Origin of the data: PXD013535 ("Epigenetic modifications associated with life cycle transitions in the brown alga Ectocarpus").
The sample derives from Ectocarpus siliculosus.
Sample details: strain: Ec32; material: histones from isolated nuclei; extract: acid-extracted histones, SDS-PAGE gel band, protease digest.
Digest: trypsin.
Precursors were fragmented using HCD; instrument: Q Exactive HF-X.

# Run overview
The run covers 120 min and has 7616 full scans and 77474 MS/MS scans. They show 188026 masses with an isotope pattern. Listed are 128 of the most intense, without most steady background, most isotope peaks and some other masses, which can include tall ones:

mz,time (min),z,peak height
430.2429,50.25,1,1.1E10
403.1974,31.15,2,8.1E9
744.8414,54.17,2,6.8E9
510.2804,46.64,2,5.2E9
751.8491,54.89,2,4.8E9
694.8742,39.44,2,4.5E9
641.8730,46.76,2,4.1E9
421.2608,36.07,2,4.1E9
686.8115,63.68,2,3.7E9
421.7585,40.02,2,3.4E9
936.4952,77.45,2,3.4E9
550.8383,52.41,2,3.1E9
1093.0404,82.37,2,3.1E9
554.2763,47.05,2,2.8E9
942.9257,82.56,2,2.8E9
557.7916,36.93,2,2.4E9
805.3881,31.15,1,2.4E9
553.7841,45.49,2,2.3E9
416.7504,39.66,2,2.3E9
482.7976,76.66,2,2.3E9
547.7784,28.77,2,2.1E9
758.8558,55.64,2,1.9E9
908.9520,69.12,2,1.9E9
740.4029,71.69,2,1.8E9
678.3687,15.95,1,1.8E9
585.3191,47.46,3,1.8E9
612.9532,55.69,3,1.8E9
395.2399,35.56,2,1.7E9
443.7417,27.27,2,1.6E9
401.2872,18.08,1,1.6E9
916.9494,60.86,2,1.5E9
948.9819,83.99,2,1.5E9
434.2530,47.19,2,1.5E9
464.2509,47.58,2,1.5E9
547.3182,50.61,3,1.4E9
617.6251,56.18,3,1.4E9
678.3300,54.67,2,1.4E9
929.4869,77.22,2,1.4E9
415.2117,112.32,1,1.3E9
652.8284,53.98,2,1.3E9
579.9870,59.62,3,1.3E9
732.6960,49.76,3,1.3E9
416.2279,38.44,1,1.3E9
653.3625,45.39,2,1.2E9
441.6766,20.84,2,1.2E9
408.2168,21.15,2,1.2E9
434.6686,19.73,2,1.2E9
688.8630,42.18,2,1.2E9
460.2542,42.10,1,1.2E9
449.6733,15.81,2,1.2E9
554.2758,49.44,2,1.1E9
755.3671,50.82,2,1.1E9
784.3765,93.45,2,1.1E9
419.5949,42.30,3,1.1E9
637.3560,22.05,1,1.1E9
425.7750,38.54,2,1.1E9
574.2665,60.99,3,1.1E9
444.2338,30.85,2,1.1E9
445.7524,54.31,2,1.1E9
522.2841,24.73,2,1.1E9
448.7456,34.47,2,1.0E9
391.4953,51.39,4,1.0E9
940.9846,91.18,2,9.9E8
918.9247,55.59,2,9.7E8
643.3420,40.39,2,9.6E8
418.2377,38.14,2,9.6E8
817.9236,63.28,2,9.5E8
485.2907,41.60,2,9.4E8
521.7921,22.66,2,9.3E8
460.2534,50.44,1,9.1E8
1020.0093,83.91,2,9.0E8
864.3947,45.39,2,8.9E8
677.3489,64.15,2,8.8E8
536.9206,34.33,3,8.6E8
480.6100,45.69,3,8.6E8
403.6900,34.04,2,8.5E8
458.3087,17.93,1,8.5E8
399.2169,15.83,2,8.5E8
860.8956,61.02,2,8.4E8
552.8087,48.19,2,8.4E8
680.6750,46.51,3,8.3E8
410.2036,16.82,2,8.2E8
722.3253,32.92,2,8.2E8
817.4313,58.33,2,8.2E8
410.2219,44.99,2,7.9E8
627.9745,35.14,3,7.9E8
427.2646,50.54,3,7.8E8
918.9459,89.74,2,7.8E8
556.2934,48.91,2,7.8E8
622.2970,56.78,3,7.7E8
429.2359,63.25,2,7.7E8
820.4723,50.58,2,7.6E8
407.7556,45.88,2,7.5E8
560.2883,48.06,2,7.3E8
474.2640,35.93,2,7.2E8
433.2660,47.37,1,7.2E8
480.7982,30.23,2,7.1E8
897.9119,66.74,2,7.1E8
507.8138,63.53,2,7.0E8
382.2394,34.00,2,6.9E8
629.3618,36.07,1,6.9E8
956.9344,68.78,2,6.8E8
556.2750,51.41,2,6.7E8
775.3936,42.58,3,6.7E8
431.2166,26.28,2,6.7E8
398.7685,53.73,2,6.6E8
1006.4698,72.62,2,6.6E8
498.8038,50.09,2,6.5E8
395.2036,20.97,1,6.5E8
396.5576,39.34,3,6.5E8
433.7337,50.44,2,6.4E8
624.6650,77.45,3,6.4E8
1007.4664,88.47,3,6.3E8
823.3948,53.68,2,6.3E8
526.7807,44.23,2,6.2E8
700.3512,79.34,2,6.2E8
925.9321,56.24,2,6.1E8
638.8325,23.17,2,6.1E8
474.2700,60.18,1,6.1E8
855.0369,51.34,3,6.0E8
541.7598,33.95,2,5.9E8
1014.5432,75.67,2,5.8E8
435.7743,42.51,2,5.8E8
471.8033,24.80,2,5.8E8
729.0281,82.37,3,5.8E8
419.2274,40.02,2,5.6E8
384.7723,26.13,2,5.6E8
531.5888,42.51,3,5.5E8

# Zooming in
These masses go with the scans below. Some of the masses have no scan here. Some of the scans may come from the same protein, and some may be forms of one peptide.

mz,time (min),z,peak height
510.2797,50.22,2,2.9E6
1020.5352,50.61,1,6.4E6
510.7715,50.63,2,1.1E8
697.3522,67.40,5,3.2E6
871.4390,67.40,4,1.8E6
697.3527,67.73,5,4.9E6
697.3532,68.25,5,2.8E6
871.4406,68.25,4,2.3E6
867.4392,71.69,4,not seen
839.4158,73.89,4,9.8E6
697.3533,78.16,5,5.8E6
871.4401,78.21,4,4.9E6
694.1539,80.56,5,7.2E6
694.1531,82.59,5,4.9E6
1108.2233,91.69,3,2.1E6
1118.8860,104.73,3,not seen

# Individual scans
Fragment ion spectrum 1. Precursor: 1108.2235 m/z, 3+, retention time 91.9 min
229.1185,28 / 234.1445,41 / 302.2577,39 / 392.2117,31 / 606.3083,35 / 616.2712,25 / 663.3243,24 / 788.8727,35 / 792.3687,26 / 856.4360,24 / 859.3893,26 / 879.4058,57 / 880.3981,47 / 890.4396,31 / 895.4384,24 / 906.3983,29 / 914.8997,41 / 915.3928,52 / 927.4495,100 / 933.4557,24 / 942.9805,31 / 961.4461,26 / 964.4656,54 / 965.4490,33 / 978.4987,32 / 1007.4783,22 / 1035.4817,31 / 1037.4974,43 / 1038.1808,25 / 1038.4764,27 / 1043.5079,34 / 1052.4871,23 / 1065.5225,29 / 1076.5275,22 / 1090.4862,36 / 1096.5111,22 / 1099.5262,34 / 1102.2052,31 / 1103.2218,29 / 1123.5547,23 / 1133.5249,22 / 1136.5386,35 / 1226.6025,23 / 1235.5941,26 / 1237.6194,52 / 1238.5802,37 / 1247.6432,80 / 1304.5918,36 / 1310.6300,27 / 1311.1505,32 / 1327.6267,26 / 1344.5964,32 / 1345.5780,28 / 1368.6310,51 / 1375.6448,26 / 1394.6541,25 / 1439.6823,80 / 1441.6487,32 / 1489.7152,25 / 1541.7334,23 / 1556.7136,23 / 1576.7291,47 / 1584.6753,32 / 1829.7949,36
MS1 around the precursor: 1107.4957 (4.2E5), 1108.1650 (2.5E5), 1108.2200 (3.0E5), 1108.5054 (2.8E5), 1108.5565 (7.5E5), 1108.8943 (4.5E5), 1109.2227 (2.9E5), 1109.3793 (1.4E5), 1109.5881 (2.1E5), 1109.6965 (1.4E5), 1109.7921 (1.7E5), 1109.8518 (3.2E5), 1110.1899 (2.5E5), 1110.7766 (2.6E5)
Match: VINDNFGIKEALMTTVHAMTATQMVVDGTSK
Conf.: good, 90%
Also possible: none close
From: Glyceraldehyde-3-phosphate dehydrogenase (GAP, D7FSU9)
Labelled peaks: y14 1439.6823, y9 964.4656, y12 1237.6194, y13 1368.6310, y15 1576.7291, y29+++ 1037.4974, y2 234.1445, y15++ 788.8727, y6 606.3083, b19++ 1043.5079, y4 392.2117, precursor-H2O+++ 1102.2052, y10 1065.5225, b23-NH3++ 1235.5941, y28-H2O++ 1489.7152

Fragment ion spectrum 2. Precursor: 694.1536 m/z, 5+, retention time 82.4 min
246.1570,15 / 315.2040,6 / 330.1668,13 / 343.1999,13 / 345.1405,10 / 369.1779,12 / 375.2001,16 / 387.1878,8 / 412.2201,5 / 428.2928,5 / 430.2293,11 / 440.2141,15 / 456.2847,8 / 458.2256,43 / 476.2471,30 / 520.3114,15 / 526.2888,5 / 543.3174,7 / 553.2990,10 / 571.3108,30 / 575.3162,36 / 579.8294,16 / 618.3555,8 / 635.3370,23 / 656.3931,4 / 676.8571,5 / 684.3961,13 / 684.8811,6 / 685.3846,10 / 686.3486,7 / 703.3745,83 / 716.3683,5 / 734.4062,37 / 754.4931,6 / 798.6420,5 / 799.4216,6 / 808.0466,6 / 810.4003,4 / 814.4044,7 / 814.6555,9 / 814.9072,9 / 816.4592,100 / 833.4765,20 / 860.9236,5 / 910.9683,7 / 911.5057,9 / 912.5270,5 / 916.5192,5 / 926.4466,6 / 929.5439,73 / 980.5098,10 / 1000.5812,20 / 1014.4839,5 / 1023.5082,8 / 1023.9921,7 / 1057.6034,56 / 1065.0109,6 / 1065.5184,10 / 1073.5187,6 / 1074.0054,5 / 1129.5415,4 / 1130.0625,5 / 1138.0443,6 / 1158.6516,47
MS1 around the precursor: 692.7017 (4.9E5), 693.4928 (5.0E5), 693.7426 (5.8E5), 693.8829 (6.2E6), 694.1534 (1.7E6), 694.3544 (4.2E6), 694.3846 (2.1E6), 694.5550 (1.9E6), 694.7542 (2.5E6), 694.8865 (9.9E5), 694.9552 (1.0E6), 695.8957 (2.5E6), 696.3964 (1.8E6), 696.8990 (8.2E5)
Match: VINDNFGIKEALMTTVHAMTATQM[Oxidation]VVDGTSKK
Conf.: tentative, 45%
Also possible: VINDNFGIKEALMTTVHAM[Oxidation]TATQMVVDGTSKK (speculative, 10%)
The fragments leave the site open.
From: Glyceraldehyde-3-phosphate dehydrogenase (GAP, D7FSU9), if the peptide is right
Labelled peaks, taking the likeliest candidate: y7 734.4062, y6 635.3370, y8 833.4765, y5 520.3114, y9 980.5098, y16++ 860.9236
Likely interfering peptide: DITGALLQVTEAR (2+, m/z 693.88): y2 246.1570, b3 330.1668, y3 375.2001, b4 387.1878, b5 458.2256, y4 476.2471, b6 571.3108, y5 575.3162, b7 684.3961, y6 703.3745, y7 816.4592, y8 929.5439, y9 1000.5812, y10 1057.6034, y11 1158.6516

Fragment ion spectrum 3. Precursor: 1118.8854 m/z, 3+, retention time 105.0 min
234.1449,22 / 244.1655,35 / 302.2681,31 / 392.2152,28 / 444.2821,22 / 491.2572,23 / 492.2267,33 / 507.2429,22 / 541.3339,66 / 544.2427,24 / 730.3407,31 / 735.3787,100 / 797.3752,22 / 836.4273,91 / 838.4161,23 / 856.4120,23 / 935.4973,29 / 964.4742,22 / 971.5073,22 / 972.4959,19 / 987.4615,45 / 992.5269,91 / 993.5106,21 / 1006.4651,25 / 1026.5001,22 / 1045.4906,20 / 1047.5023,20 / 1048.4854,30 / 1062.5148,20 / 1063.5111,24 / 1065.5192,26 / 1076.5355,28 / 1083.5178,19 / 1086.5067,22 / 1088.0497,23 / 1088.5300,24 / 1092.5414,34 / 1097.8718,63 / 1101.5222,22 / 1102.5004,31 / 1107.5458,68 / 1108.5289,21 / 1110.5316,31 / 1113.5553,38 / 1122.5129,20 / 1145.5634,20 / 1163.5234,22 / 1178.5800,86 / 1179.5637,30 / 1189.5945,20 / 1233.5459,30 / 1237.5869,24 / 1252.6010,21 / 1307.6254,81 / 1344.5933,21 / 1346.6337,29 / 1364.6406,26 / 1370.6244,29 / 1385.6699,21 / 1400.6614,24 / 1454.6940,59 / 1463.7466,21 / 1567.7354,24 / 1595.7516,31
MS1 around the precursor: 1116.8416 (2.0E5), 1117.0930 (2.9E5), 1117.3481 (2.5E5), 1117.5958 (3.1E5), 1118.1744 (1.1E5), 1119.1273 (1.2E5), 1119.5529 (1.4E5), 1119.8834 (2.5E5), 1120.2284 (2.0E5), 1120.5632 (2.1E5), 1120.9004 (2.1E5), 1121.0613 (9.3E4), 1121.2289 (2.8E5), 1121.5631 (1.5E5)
Relative to scan 1, this peptide measures about 31.99 Da heavier. Recurring here: that scan's y2, y4, y9 and y10.
Match: VINDNFGIKEALM[Oxidation]TTVHAM[Oxidation]TATQMVVDGTSK
Conf.: tentative, 60%
Also possible: none close
From: Glyceraldehyde-3-phosphate dehydrogenase (GAP, D7FSU9), if the peptide is right
Labelled peaks: y8 836.4273, b10-NH3 1113.5553, b30-H2O++ 1595.7516, y10-NH3 1048.4854, y4 392.2152, y10 1065.5192, y12 1237.5869, b8-NH3 856.4120, b20-NH3++ 1101.5222, y2 234.1449, y9 964.4742, y5 507.2429, b21++ 1145.5634, y10-H2O 1047.5023

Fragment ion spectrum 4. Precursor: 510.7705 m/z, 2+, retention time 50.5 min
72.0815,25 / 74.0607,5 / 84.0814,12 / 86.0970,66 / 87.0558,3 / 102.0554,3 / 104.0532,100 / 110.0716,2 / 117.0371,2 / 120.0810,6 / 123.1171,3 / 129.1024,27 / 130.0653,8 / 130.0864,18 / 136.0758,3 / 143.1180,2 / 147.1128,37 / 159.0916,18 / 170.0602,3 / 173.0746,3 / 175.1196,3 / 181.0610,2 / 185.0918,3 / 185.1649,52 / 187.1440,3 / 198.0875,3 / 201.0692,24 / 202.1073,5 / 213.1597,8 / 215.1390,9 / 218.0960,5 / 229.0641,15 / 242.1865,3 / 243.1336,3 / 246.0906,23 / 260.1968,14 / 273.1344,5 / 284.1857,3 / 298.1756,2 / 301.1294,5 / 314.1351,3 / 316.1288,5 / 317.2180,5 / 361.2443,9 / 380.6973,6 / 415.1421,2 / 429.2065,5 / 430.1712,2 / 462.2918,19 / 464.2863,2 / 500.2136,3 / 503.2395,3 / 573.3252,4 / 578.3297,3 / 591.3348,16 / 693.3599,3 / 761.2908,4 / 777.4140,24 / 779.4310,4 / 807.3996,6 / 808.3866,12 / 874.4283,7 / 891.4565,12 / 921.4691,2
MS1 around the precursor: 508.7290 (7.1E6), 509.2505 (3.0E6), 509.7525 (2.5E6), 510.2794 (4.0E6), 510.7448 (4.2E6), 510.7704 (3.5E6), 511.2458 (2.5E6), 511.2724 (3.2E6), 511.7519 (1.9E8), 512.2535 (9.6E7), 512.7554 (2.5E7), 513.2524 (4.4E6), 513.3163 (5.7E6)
Match: VIN[Deamidated]DNFGIK
Conf.: firm, 99%
Also possible: none close
From: Glyceraldehyde-3-phosphate dehydrogenase (GAP, D7FSU9)
Labelled peaks: immonium L/I 86.0970, a2 185.1649, y1 147.1128, y1-H2O 129.1024, immonium V 72.0815, y1-NH3 130.0864, y2 260.1968, y7 808.3866, immonium K-NH3 84.0814, b2 213.1597, b8 874.4283, immonium F 120.0810, y3 317.2180, immonium N 87.0558, y2-H2O 242.1865, y5 578.3297, y6 693.3599, y4 464.2863, y8 921.4691

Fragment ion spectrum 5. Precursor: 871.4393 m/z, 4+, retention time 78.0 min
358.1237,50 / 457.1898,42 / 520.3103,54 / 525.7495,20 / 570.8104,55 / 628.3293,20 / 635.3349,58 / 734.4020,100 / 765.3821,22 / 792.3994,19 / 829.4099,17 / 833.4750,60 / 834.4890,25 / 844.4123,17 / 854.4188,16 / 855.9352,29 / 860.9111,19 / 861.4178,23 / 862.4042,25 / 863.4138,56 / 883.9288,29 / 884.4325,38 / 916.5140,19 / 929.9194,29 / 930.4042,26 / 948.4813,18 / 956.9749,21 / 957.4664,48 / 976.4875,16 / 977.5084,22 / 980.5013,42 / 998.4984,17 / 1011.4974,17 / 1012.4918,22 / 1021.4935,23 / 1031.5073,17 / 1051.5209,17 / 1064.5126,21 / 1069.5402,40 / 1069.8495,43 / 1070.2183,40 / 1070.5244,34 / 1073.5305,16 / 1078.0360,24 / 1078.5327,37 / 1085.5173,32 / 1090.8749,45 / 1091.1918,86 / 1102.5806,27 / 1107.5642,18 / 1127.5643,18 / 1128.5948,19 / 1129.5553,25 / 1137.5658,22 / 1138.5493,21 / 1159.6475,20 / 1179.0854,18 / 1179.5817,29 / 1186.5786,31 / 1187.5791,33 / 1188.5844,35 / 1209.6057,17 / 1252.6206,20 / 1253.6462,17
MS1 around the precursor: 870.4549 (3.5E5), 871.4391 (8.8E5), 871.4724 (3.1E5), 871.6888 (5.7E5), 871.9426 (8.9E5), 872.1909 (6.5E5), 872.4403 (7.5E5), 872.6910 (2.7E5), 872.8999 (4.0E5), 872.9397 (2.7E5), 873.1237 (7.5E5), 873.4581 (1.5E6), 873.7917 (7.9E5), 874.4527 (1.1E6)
Match: VINDNFGIKEALM[Oxidation]TTVHAMTATQM[Oxidation]VVDGTSKK
Conf.: good, 85%
Also possible: none close
From: Glyceraldehyde-3-phosphate dehydrogenase (GAP, D7FSU9)
Labelled peaks: y7 734.4020, y8 833.4750, y6 635.3349, y5 520.3103, y30+++ 1090.8749, y9 980.5013, b22-NH3++ 1179.5817, y16++ M+1 861.4178, b21++ 1137.5658, b18-NH3++ 977.5084, y16++ 860.9111, y15++ 792.3994, b22-H2O++ 1179.0854, y11 1209.6057, y19++ 1011.4974, b19++ 1051.5209, y27+++ 976.4875

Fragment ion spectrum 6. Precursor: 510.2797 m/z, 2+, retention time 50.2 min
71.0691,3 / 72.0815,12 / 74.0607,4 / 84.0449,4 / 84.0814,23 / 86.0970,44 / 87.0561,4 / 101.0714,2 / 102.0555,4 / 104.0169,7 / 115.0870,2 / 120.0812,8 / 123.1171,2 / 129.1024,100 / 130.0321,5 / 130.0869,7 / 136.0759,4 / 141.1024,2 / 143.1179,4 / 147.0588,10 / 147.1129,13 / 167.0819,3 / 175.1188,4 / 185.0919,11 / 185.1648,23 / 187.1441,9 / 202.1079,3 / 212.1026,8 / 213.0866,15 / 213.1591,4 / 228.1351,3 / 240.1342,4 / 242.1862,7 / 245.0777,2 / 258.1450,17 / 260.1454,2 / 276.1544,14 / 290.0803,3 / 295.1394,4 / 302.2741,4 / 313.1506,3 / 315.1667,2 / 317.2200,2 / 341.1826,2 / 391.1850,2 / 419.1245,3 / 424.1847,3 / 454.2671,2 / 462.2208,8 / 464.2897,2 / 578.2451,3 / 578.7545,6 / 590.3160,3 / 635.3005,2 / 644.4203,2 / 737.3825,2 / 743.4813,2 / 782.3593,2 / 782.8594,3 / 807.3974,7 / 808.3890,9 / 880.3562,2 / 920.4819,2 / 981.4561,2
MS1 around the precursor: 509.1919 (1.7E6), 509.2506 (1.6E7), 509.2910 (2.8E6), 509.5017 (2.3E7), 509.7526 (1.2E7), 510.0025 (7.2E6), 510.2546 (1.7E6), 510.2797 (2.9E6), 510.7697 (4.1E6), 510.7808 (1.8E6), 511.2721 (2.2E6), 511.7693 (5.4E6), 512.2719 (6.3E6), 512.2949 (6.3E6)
Relative to scan 4, this peptide measures about 0.98 Da lighter. The peaks in common include scan 4's b2, y1, y3 and y4. Shifted by that mass: that scan's y7 to 807.3974, y8 to 920.4819.
Match: VINDNFGIK
Conf.: firm, 99%
Also possible: none close
From: Glyceraldehyde-3-phosphate dehydrogenase (GAP, D7FSU9)
Labelled peaks: y1-H2O 129.1024, immonium L/I 86.0970, immonium K-NH3 84.0814, a2 185.1648, y1 147.1129, immonium V 72.0815, immonium F 120.0812, y1-NH3 130.0869, y7 807.3974, y2-H2O 242.1862, b2 213.1591, immonium N 87.0561, y3 317.2200, y4 464.2897, y8 920.4819

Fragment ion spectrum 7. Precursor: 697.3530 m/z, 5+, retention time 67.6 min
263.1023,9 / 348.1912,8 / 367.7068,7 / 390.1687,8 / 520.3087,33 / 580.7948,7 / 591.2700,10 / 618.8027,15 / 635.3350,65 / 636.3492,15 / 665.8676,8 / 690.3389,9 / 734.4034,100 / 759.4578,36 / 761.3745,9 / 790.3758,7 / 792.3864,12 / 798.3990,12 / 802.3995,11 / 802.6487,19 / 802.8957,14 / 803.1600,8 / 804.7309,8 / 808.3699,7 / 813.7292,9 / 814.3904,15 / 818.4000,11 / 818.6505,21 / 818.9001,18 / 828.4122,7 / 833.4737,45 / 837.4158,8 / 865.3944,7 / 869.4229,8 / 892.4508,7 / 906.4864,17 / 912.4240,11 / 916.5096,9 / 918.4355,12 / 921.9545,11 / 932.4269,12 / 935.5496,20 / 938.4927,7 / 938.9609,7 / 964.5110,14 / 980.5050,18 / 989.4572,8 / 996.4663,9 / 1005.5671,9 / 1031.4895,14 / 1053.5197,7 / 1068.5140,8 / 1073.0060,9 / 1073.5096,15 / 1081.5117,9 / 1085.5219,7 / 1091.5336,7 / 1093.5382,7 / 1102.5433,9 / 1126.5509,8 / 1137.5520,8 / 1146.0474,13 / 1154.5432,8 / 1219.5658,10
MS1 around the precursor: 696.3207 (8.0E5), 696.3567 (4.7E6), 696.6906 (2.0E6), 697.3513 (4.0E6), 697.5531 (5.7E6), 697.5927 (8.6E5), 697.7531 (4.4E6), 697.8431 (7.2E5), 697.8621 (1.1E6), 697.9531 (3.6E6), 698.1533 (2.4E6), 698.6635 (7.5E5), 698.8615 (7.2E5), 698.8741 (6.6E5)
Match: VINDNFGIKEALM[Oxidation]TTVHAM[Oxidation]TATQMVVDGTSKK
Conf.: speculative, 35%
Also possible: VINDNFGIKEALM[Oxidation]TTVHAMTATQM[Oxidation]VVDGTSKK (speculative, 20%); VINDNFGIKEALMTTVHAM[Oxidation]TATQM[Oxidation]VVDGTSKK (speculative, 5%)
The fragments leave the site open.
From: Glyceraldehyde-3-phosphate dehydrogenase (GAP, D7FSU9), if the peptide is right
Labelled peaks, taking the likeliest candidate: y7 734.4034, y6 635.3350, y8 833.4737, y5 520.3087, y9 964.5110, y15++ 792.3864, y21+++ 761.3745, y7++ 367.7068

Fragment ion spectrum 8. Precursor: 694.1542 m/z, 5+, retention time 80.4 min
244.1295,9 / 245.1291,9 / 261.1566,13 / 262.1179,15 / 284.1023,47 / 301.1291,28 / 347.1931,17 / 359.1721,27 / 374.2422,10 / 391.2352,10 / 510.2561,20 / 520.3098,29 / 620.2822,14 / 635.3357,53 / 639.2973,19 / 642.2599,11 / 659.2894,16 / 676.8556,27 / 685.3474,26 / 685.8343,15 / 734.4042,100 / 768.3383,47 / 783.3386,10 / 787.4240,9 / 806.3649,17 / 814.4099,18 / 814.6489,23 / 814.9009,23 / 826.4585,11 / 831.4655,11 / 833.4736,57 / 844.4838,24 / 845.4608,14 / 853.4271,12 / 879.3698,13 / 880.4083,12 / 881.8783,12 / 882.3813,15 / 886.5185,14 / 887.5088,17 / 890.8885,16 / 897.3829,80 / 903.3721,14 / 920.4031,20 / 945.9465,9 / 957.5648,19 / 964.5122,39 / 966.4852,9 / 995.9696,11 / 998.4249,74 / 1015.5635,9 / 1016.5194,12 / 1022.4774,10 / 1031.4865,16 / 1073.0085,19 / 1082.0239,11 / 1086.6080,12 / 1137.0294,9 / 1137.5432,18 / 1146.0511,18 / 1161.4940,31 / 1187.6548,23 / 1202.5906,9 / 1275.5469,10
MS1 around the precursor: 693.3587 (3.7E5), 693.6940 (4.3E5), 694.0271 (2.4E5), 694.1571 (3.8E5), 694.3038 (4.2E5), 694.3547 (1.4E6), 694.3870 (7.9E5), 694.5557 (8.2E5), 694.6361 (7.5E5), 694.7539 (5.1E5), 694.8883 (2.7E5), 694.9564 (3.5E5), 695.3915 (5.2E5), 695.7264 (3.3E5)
Match: VINDNFGIKEALMTTVHAM[Oxidation]TATQMVVDGTSKK
Conf.: speculative, 30%
Also possible: VINDNFGIKEALM[Oxidation]TTVHAMTATQMVVDGTSKK (speculative, 30%)
The fragments leave the site open.
From: Glyceraldehyde-3-phosphate dehydrogenase (GAP, D7FSU9), if the peptide is right
Labelled peaks, taking the likeliest candidate: y7 734.4042, y8 833.4736, y6 635.3357, y9 964.5122, y5 520.3098, internal-QMV 359.1721
Likely interfering peptide: WNPFNFNYTEEEYAEK (3+, m/z 694.30): b2 301.1291, y3 347.1931, y4 510.2561, y5 639.2973, b5 659.2894, y6 768.3383, b6 806.3649, y7 897.3829, b7 920.4031, y8 998.4249, y9 1161.4940

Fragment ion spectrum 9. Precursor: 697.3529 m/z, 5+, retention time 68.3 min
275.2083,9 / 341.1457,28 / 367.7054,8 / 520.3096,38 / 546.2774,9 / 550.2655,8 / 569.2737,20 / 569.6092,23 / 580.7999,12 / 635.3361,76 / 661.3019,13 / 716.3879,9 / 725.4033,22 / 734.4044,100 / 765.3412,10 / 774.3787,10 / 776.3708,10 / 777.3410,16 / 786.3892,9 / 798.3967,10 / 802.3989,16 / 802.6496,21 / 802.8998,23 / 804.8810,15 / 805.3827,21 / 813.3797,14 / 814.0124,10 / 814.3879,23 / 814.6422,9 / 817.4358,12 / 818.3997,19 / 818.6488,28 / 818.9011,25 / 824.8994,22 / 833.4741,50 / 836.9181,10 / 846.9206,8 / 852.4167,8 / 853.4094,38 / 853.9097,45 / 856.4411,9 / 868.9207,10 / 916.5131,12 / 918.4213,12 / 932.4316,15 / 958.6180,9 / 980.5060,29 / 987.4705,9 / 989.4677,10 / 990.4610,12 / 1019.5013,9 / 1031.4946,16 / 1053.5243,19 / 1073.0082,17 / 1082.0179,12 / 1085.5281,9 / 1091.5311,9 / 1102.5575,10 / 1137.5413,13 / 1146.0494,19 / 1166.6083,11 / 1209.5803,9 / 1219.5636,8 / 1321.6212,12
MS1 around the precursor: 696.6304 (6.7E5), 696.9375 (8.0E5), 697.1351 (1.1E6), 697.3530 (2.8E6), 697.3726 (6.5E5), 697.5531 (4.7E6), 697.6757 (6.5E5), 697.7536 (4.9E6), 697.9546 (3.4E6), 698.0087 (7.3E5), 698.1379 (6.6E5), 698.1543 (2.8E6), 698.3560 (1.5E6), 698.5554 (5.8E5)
Same neutral mass as scan 5, in a different charge state, but 10 min earlier. A modification may sit on another residue here, which would move the fragments between the two sites. The peaks in common include scan 5's y5, y6, y7, y8 and y9.
Match: VINDNFGIKEALMTTVHAM[Oxidation]TATQM[Oxidation]VVDGTSKK
Conf.: good, 90%
Also possible: none close
From: Glyceraldehyde-3-phosphate dehydrogenase (GAP, D7FSU9)
Labelled peaks: y7 734.4044, y6 635.3361, y8 833.4741, y5 520.3096, y9 980.5060, y9-CH4SO 916.5131, y16-CH4SO++ 836.9181, y16++ 868.9207, y2 275.2083, y10-NH3 1091.5311, y10-NH3++ 546.2774, y19++ 1019.5013, y7-H2O 716.3879, y7++ 367.7054

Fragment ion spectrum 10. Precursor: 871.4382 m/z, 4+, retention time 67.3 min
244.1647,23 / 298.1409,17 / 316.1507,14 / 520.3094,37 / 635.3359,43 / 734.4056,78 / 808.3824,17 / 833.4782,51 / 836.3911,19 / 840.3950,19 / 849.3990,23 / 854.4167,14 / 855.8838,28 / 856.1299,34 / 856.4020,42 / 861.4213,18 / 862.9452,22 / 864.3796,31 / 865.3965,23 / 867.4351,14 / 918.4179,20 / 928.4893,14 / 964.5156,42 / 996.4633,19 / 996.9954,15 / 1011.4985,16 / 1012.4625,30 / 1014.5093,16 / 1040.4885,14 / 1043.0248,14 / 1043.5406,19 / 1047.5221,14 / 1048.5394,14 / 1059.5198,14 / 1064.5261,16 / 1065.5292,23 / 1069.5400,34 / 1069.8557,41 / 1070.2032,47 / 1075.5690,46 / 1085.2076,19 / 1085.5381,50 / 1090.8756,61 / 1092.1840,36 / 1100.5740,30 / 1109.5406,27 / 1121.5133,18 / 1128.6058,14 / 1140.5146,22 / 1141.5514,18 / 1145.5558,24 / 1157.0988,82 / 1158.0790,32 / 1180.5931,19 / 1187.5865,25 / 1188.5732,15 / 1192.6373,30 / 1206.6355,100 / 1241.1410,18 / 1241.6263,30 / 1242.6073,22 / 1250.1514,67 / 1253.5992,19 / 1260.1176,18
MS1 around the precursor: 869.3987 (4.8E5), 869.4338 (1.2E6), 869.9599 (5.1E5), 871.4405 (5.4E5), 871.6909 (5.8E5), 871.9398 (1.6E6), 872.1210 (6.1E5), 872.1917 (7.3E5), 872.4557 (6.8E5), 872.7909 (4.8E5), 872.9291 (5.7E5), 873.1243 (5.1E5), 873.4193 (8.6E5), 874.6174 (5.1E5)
The same precursor as scan 5, but 11 min earlier. A modification may sit on another residue here, which would move the fragments between the two sites. Recurring here: scan 5's y5, y6, y7, y8, y19++ and y30+++.
Match: VINDNFGIKEALM[Oxidation]TTVHAM[Oxidation]TATQMVVDGTSKK
Conf.: good, 90%
Also possible: none close
From: Glyceraldehyde-3-phosphate dehydrogenase (GAP, D7FSU9)
Labelled peaks: y7 734.4056, y30+++ 1090.8756, y8 833.4782, b30+++ 1070.2032, y6 635.3359, y9 964.5156, y5 520.3094, y23++ 1241.6263, b22-NH3++ 1187.5865, b21++ 1145.5558, y21++ 1141.5514, b23++ 1260.1176, y19++ 1011.4985, y28+++ 1014.5093, b19++ 1059.5198

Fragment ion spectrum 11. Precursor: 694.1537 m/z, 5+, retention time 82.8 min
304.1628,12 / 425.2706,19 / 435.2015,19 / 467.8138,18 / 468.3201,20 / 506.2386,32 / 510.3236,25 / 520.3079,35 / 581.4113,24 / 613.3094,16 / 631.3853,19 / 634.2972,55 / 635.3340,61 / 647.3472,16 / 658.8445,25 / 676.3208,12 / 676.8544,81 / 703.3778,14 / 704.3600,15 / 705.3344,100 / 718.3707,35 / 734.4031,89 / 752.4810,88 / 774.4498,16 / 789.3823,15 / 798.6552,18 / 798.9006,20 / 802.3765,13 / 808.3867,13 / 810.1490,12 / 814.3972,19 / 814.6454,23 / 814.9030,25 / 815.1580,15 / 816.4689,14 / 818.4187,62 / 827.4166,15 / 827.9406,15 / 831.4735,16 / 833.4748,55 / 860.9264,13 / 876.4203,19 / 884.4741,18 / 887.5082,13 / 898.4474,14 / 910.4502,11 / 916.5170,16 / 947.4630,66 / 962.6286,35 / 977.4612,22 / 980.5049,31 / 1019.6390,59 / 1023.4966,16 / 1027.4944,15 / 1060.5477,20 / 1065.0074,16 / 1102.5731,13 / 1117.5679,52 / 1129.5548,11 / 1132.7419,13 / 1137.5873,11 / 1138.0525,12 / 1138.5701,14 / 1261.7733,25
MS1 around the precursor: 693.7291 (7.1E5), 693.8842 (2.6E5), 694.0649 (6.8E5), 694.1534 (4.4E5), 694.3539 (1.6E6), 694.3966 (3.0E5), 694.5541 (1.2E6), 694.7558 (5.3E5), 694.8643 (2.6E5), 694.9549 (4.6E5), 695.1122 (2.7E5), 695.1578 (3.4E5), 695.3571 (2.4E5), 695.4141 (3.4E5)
Relative to scan 10, the neutral mass is about 15.99 Da lighter. The peaks in common include that scan's y5, y6, y7 and y8.
Match: VINDNFGIKEALMTTVHAMTATQM[Oxidation]VVDGTSKK
Conf.: fair, 80%
Also possible: VINDNFGIKEALMTTVHAM[Oxidation]TATQMVVDGTSKK (speculative, 5%)
The fragments leave the site open.
From: Glyceraldehyde-3-phosphate dehydrogenase (GAP, D7FSU9)
Labelled peaks, taking the likeliest candidate: y7 734.4031, y6 635.3340, y8 833.4748, y5 520.3079, y9 980.5049, y16++ 860.9264, y17++ 910.4502, b21++ 1129.5548

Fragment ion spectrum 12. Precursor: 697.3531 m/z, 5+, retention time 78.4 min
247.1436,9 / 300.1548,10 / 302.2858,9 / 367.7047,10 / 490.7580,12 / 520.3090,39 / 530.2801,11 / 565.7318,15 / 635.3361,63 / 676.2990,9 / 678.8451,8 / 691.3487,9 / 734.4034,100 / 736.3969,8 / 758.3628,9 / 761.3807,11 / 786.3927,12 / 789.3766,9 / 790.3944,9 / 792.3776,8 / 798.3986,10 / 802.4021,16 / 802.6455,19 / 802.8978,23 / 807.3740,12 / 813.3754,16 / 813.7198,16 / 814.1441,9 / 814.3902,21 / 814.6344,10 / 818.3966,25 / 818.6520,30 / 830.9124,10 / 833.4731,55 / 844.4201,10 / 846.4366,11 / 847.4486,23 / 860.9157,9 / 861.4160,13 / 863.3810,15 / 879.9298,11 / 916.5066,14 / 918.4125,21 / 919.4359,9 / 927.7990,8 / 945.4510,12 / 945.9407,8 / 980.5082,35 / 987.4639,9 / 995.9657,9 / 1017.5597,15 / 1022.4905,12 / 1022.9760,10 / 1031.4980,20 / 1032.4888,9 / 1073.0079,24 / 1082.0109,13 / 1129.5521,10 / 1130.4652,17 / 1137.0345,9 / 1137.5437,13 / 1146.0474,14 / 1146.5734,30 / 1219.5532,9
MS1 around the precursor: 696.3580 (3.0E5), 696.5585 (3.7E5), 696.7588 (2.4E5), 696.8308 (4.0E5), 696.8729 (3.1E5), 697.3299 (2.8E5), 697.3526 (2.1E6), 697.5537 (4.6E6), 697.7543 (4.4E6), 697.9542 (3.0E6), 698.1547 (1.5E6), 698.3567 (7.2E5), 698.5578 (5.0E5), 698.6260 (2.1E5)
The same precursor as scan 9, but 10 min later. A modification may sit on another residue here, which would move the fragments between the two sites. Recurring here: that scan's y5, y6, y7, y7++, y8 and y9.
Match: VINDNFGIKEALM[Oxidation]TTVHAMTATQM[Oxidation]VVDGTSKK
Conf.: fair, 75%
Also possible: VINDNFGIKEALMTTVHAM[Oxidation]TATQM[Oxidation]VVDGTSKK (speculative, 15%)
The fragments leave the site open.
From: Glyceraldehyde-3-phosphate dehydrogenase (GAP, D7FSU9)
Labelled peaks, taking the likeliest candidate: y7 734.4034, y6 635.3361, y8 833.4731, y5 520.3090, y9 980.5082, y9-CH4SO 916.5066, y16++ M+1 861.4160, y9++ 490.7580, y21+++ 761.3807, y7++ 367.7047, y13++ 691.3487, y16++ 860.9157

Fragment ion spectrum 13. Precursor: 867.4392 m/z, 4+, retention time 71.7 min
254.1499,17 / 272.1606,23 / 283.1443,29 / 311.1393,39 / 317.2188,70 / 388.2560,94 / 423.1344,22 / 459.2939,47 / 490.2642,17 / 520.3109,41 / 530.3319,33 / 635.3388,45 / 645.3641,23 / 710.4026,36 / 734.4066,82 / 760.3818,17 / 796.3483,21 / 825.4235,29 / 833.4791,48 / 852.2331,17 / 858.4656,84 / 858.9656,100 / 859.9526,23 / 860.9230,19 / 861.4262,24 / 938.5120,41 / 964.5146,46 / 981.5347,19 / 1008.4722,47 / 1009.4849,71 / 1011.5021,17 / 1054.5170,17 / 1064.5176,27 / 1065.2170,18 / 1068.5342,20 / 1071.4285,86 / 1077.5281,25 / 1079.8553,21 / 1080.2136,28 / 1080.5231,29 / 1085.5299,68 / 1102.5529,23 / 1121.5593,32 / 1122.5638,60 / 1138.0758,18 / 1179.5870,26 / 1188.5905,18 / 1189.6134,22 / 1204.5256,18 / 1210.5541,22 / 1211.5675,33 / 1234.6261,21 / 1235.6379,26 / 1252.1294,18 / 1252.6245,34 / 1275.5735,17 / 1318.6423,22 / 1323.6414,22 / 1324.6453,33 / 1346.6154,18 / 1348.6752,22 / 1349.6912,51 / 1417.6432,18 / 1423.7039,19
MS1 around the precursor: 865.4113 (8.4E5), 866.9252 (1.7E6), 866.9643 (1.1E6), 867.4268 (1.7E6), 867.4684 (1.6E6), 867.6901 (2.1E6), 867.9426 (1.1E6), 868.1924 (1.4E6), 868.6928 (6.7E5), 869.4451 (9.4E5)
Compared with scan 10, this peptide measures about 16.00 Da lighter. The peaks in common include that scan's y5, y6, y7, y8, y9 and y19++. Shifted by that mass, divided by the ion's charge: that scan's b23++ to 1252.1294, y30+++ to 1085.5299.
Match: VINDNFGIKEALMTTVHAM[Oxidation]TATQMVVDGTSKK
Conf.: good, 85%
Also possible: none close
From: Glyceraldehyde-3-phosphate dehydrogenase (GAP, D7FSU9)
Labelled peaks: y7 734.4066, y30+++ 1085.5299, y8 833.4791, y9 964.5146, y6 635.3388, y5 520.3109, b23++ M+1 1252.6245, b22-NH3++ 1179.5870, y16++ M+1 861.4262, y13-NH3 1348.6752, y16++ 860.9230, b23++ 1252.1294, y19++ 1011.5021
Likely interfering peptide: VATINLINQFESQQK (2+, m/z 866.97): b3 272.1606, y4 490.2642, y8 1008.4722, y9 1121.5593

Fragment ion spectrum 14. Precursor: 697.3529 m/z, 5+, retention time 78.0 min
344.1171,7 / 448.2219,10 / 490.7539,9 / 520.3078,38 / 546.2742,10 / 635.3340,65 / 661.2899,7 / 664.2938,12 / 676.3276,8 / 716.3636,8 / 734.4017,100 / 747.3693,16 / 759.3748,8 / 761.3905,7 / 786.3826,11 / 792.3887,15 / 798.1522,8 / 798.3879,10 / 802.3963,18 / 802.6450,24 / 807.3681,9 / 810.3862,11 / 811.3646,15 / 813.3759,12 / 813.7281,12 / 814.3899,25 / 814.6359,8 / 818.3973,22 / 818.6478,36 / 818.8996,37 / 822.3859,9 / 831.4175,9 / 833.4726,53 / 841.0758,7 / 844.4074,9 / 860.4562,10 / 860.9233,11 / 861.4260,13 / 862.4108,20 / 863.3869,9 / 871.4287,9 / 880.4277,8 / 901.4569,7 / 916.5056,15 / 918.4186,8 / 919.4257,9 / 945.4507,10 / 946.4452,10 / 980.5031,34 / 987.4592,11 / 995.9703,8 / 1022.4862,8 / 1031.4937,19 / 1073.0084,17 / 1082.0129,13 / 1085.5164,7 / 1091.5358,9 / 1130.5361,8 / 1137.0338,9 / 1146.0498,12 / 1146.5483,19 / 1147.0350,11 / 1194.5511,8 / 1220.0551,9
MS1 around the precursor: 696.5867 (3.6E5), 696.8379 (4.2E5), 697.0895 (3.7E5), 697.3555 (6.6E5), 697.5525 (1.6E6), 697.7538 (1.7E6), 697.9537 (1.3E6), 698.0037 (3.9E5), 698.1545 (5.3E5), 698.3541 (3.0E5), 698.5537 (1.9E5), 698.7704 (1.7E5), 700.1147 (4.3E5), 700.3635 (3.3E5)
Same precursor as scan 9, but 10 min later. A modification may sit on another residue here, which would move the fragments between the two sites. Recurring here: that scan's y5, y6, y7, y8 and y9.
Match: VINDNFGIKEALM[Oxidation]TTVHAMTATQM[Oxidation]VVDGTSKK
Conf.: good, 85%
Also possible: none close
From: Glyceraldehyde-3-phosphate dehydrogenase (GAP, D7FSU9)
Labelled peaks: y7 734.4017, y6 635.3340, y8 833.4726, y5 520.3078, y9 980.5031, y9-CH4SO 916.5056, y15++ 792.3887, y16++ M+1 861.4260, y16++ 860.9233, y10-NH3++ 546.2742, y10-NH3 1091.5358, y9++ 490.7539, internal-NDN 344.1171, y17-H2O++ 901.4569
Likely interfering peptide: SLGM[Oxidation]SLDFHETKDGFELIADLPGM[Oxidation]K (4+, m/z 696.59): y4 448.2219, y6 676.3276, y7 747.3693, y8 860.4562

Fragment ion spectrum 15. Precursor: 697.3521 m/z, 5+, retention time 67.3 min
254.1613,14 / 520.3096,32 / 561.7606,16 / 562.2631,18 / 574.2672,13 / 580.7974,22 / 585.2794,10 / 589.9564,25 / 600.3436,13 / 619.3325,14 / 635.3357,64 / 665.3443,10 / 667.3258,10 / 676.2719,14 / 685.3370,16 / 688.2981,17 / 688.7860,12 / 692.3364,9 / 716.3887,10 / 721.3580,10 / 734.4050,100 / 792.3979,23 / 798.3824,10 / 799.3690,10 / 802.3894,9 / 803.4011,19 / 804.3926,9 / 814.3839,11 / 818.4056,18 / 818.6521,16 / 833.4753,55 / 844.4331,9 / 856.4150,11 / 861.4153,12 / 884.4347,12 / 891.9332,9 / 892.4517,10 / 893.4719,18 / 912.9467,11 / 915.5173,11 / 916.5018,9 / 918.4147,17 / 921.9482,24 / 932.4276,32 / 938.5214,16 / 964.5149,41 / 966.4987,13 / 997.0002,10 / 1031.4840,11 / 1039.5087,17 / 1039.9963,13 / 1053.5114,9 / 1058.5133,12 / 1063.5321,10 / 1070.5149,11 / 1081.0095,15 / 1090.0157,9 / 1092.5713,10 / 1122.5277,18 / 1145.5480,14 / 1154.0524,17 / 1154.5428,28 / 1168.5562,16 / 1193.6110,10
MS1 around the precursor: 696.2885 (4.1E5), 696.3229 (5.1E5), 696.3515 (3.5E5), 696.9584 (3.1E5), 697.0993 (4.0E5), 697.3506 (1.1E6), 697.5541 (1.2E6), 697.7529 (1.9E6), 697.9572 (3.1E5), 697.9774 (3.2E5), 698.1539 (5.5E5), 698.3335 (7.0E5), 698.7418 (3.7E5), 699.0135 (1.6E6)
The same neutral mass as scan 10, at another charge and at about the same time. Shared peaks include that scan's y5, y6, y7, y8 and y9.
Match: VINDNFGIKEALM[Oxidation]TTVHAM[Oxidation]TATQMVVDGTSKK
Conf.: good, 90%
Also possible: none close
From: Glyceraldehyde-3-phosphate dehydrogenase (GAP, D7FSU9)
Labelled peaks: y7 734.4050, y6 635.3357, y8 833.4753, y9 964.5149, y5 520.3096, y15++ 792.3979, b6-H2O 685.3370, b8-NH3 856.4150, y11 1193.6110, y10 1092.5713, y7-H2O 716.3887

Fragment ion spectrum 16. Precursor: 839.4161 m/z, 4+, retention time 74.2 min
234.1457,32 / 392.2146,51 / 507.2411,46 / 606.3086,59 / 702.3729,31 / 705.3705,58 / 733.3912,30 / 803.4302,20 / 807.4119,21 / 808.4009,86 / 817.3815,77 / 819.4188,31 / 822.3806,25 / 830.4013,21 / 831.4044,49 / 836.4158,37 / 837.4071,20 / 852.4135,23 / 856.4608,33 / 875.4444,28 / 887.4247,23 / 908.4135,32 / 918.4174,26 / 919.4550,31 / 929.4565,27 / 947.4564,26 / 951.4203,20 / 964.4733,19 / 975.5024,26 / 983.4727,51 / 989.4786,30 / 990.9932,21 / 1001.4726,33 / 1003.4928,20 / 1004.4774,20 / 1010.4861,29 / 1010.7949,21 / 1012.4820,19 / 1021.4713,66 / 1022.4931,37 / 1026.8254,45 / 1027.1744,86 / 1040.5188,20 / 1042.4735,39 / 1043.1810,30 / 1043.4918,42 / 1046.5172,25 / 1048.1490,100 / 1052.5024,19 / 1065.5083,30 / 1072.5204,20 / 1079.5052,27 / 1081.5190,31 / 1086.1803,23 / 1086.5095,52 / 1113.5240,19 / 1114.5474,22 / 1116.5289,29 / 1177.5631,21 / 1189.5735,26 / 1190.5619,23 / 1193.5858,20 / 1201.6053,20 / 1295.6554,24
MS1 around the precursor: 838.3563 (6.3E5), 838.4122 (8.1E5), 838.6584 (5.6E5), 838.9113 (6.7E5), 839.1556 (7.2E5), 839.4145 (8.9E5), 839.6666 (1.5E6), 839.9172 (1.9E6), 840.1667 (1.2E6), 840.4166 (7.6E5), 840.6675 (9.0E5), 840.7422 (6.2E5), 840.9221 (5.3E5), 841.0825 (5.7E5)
Compared with scan 1, this peptide measures about 31.99 Da heavier. Recurring here: that scan's y2, y4, y6, y9 and y10. Moved by the same mass, divided by the ion's charge: that scan's y29+++ to 1048.1490.
Match: VINDNFGIKEALM[Oxidation]TTVHAM[Oxidation]TATQMVVDGTSK
Conf.: fair, 80%
Also possible: VINDNFGIKEALM[Oxidation]TTVHAMTATQM[Oxidation]VVDGTSK (speculative, 5%)
The fragments leave the site open.
From: Glyceraldehyde-3-phosphate dehydrogenase (GAP, D7FSU9)
Labelled peaks, taking the likeliest candidate: y29+++ 1048.1490, y6 606.3086, y7 705.3705, y4 392.2146, y5 507.2411, y8 836.4158, y2 234.1457, y10 1065.5083, y18++ 947.4564, y22++ 1177.5631, b11 1201.6053, y16-H2O++ 837.4071, y9 964.4733

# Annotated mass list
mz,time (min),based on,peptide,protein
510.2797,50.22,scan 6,VINDNFGIK,GAP
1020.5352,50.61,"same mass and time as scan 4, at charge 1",VIN[Deamidated]DNFGIK,GAP
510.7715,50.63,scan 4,VIN[Deamidated]DNFGIK,GAP
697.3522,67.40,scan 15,VINDNFGIKEALM[Oxidation]TTVHAM[Oxidation]TATQMVVDGTSKK,GAP
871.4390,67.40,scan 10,VINDNFGIKEALM[Oxidation]TTVHAM[Oxidation]TATQMVVDGTSKK,GAP
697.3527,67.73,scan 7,VINDNFGIKEALM[Oxidation]TTVHAM[Oxidation]TATQMVVDGTSKK (only a guess),"GAP, if the peptide is right"
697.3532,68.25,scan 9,VINDNFGIKEALMTTVHAM[Oxidation]TATQM[Oxidation]VVDGTSKK,GAP
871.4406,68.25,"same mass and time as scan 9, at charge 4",VINDNFGIKEALMTTVHAM[Oxidation]TATQM[Oxidation]VVDGTSKK,GAP
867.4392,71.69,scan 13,VINDNFGIKEALMTTVHAM[Oxidation]TATQMVVDGTSKK,GAP
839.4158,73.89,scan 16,VINDNFGIKEALM[Oxidation]TTVHAM[Oxidation]TATQMVVDGTSK (site uncertain),GAP
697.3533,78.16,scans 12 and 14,VINDNFGIKEALM[Oxidation]TTVHAMTATQM[Oxidation]VVDGTSKK,GAP
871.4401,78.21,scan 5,VINDNFGIKEALM[Oxidation]TTVHAMTATQM[Oxidation]VVDGTSKK,GAP
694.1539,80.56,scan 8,VINDNFGIKEALMTTVHAM[Oxidation]TATQMVVDGTSKK (only a guess),"GAP, if the peptide is right"
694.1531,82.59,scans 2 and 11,VINDNFGIKEALMTTVHAMTATQM[Oxidation]VVDGTSKK (site uncertain),GAP
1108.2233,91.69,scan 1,VINDNFGIKEALMTTVHAMTATQMVVDGTSK,GAP
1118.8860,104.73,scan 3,VINDNFGIKEALM[Oxidation]TTVHAM[Oxidation]TATQMVVDGTSK (uncertain),"GAP, if the peptide is right"

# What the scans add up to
- Scans 1, 4, 5, 6, 9, 10, 11, 12, 13, 14, 15 and 16: 3 peptides of Glyceraldehyde-3-phosphate dehydrogenase (GAP, D7FSU9). These scans cover residues 205-236 of its 385 residues. Scans 2, 3, 7 and 8 may belong here too.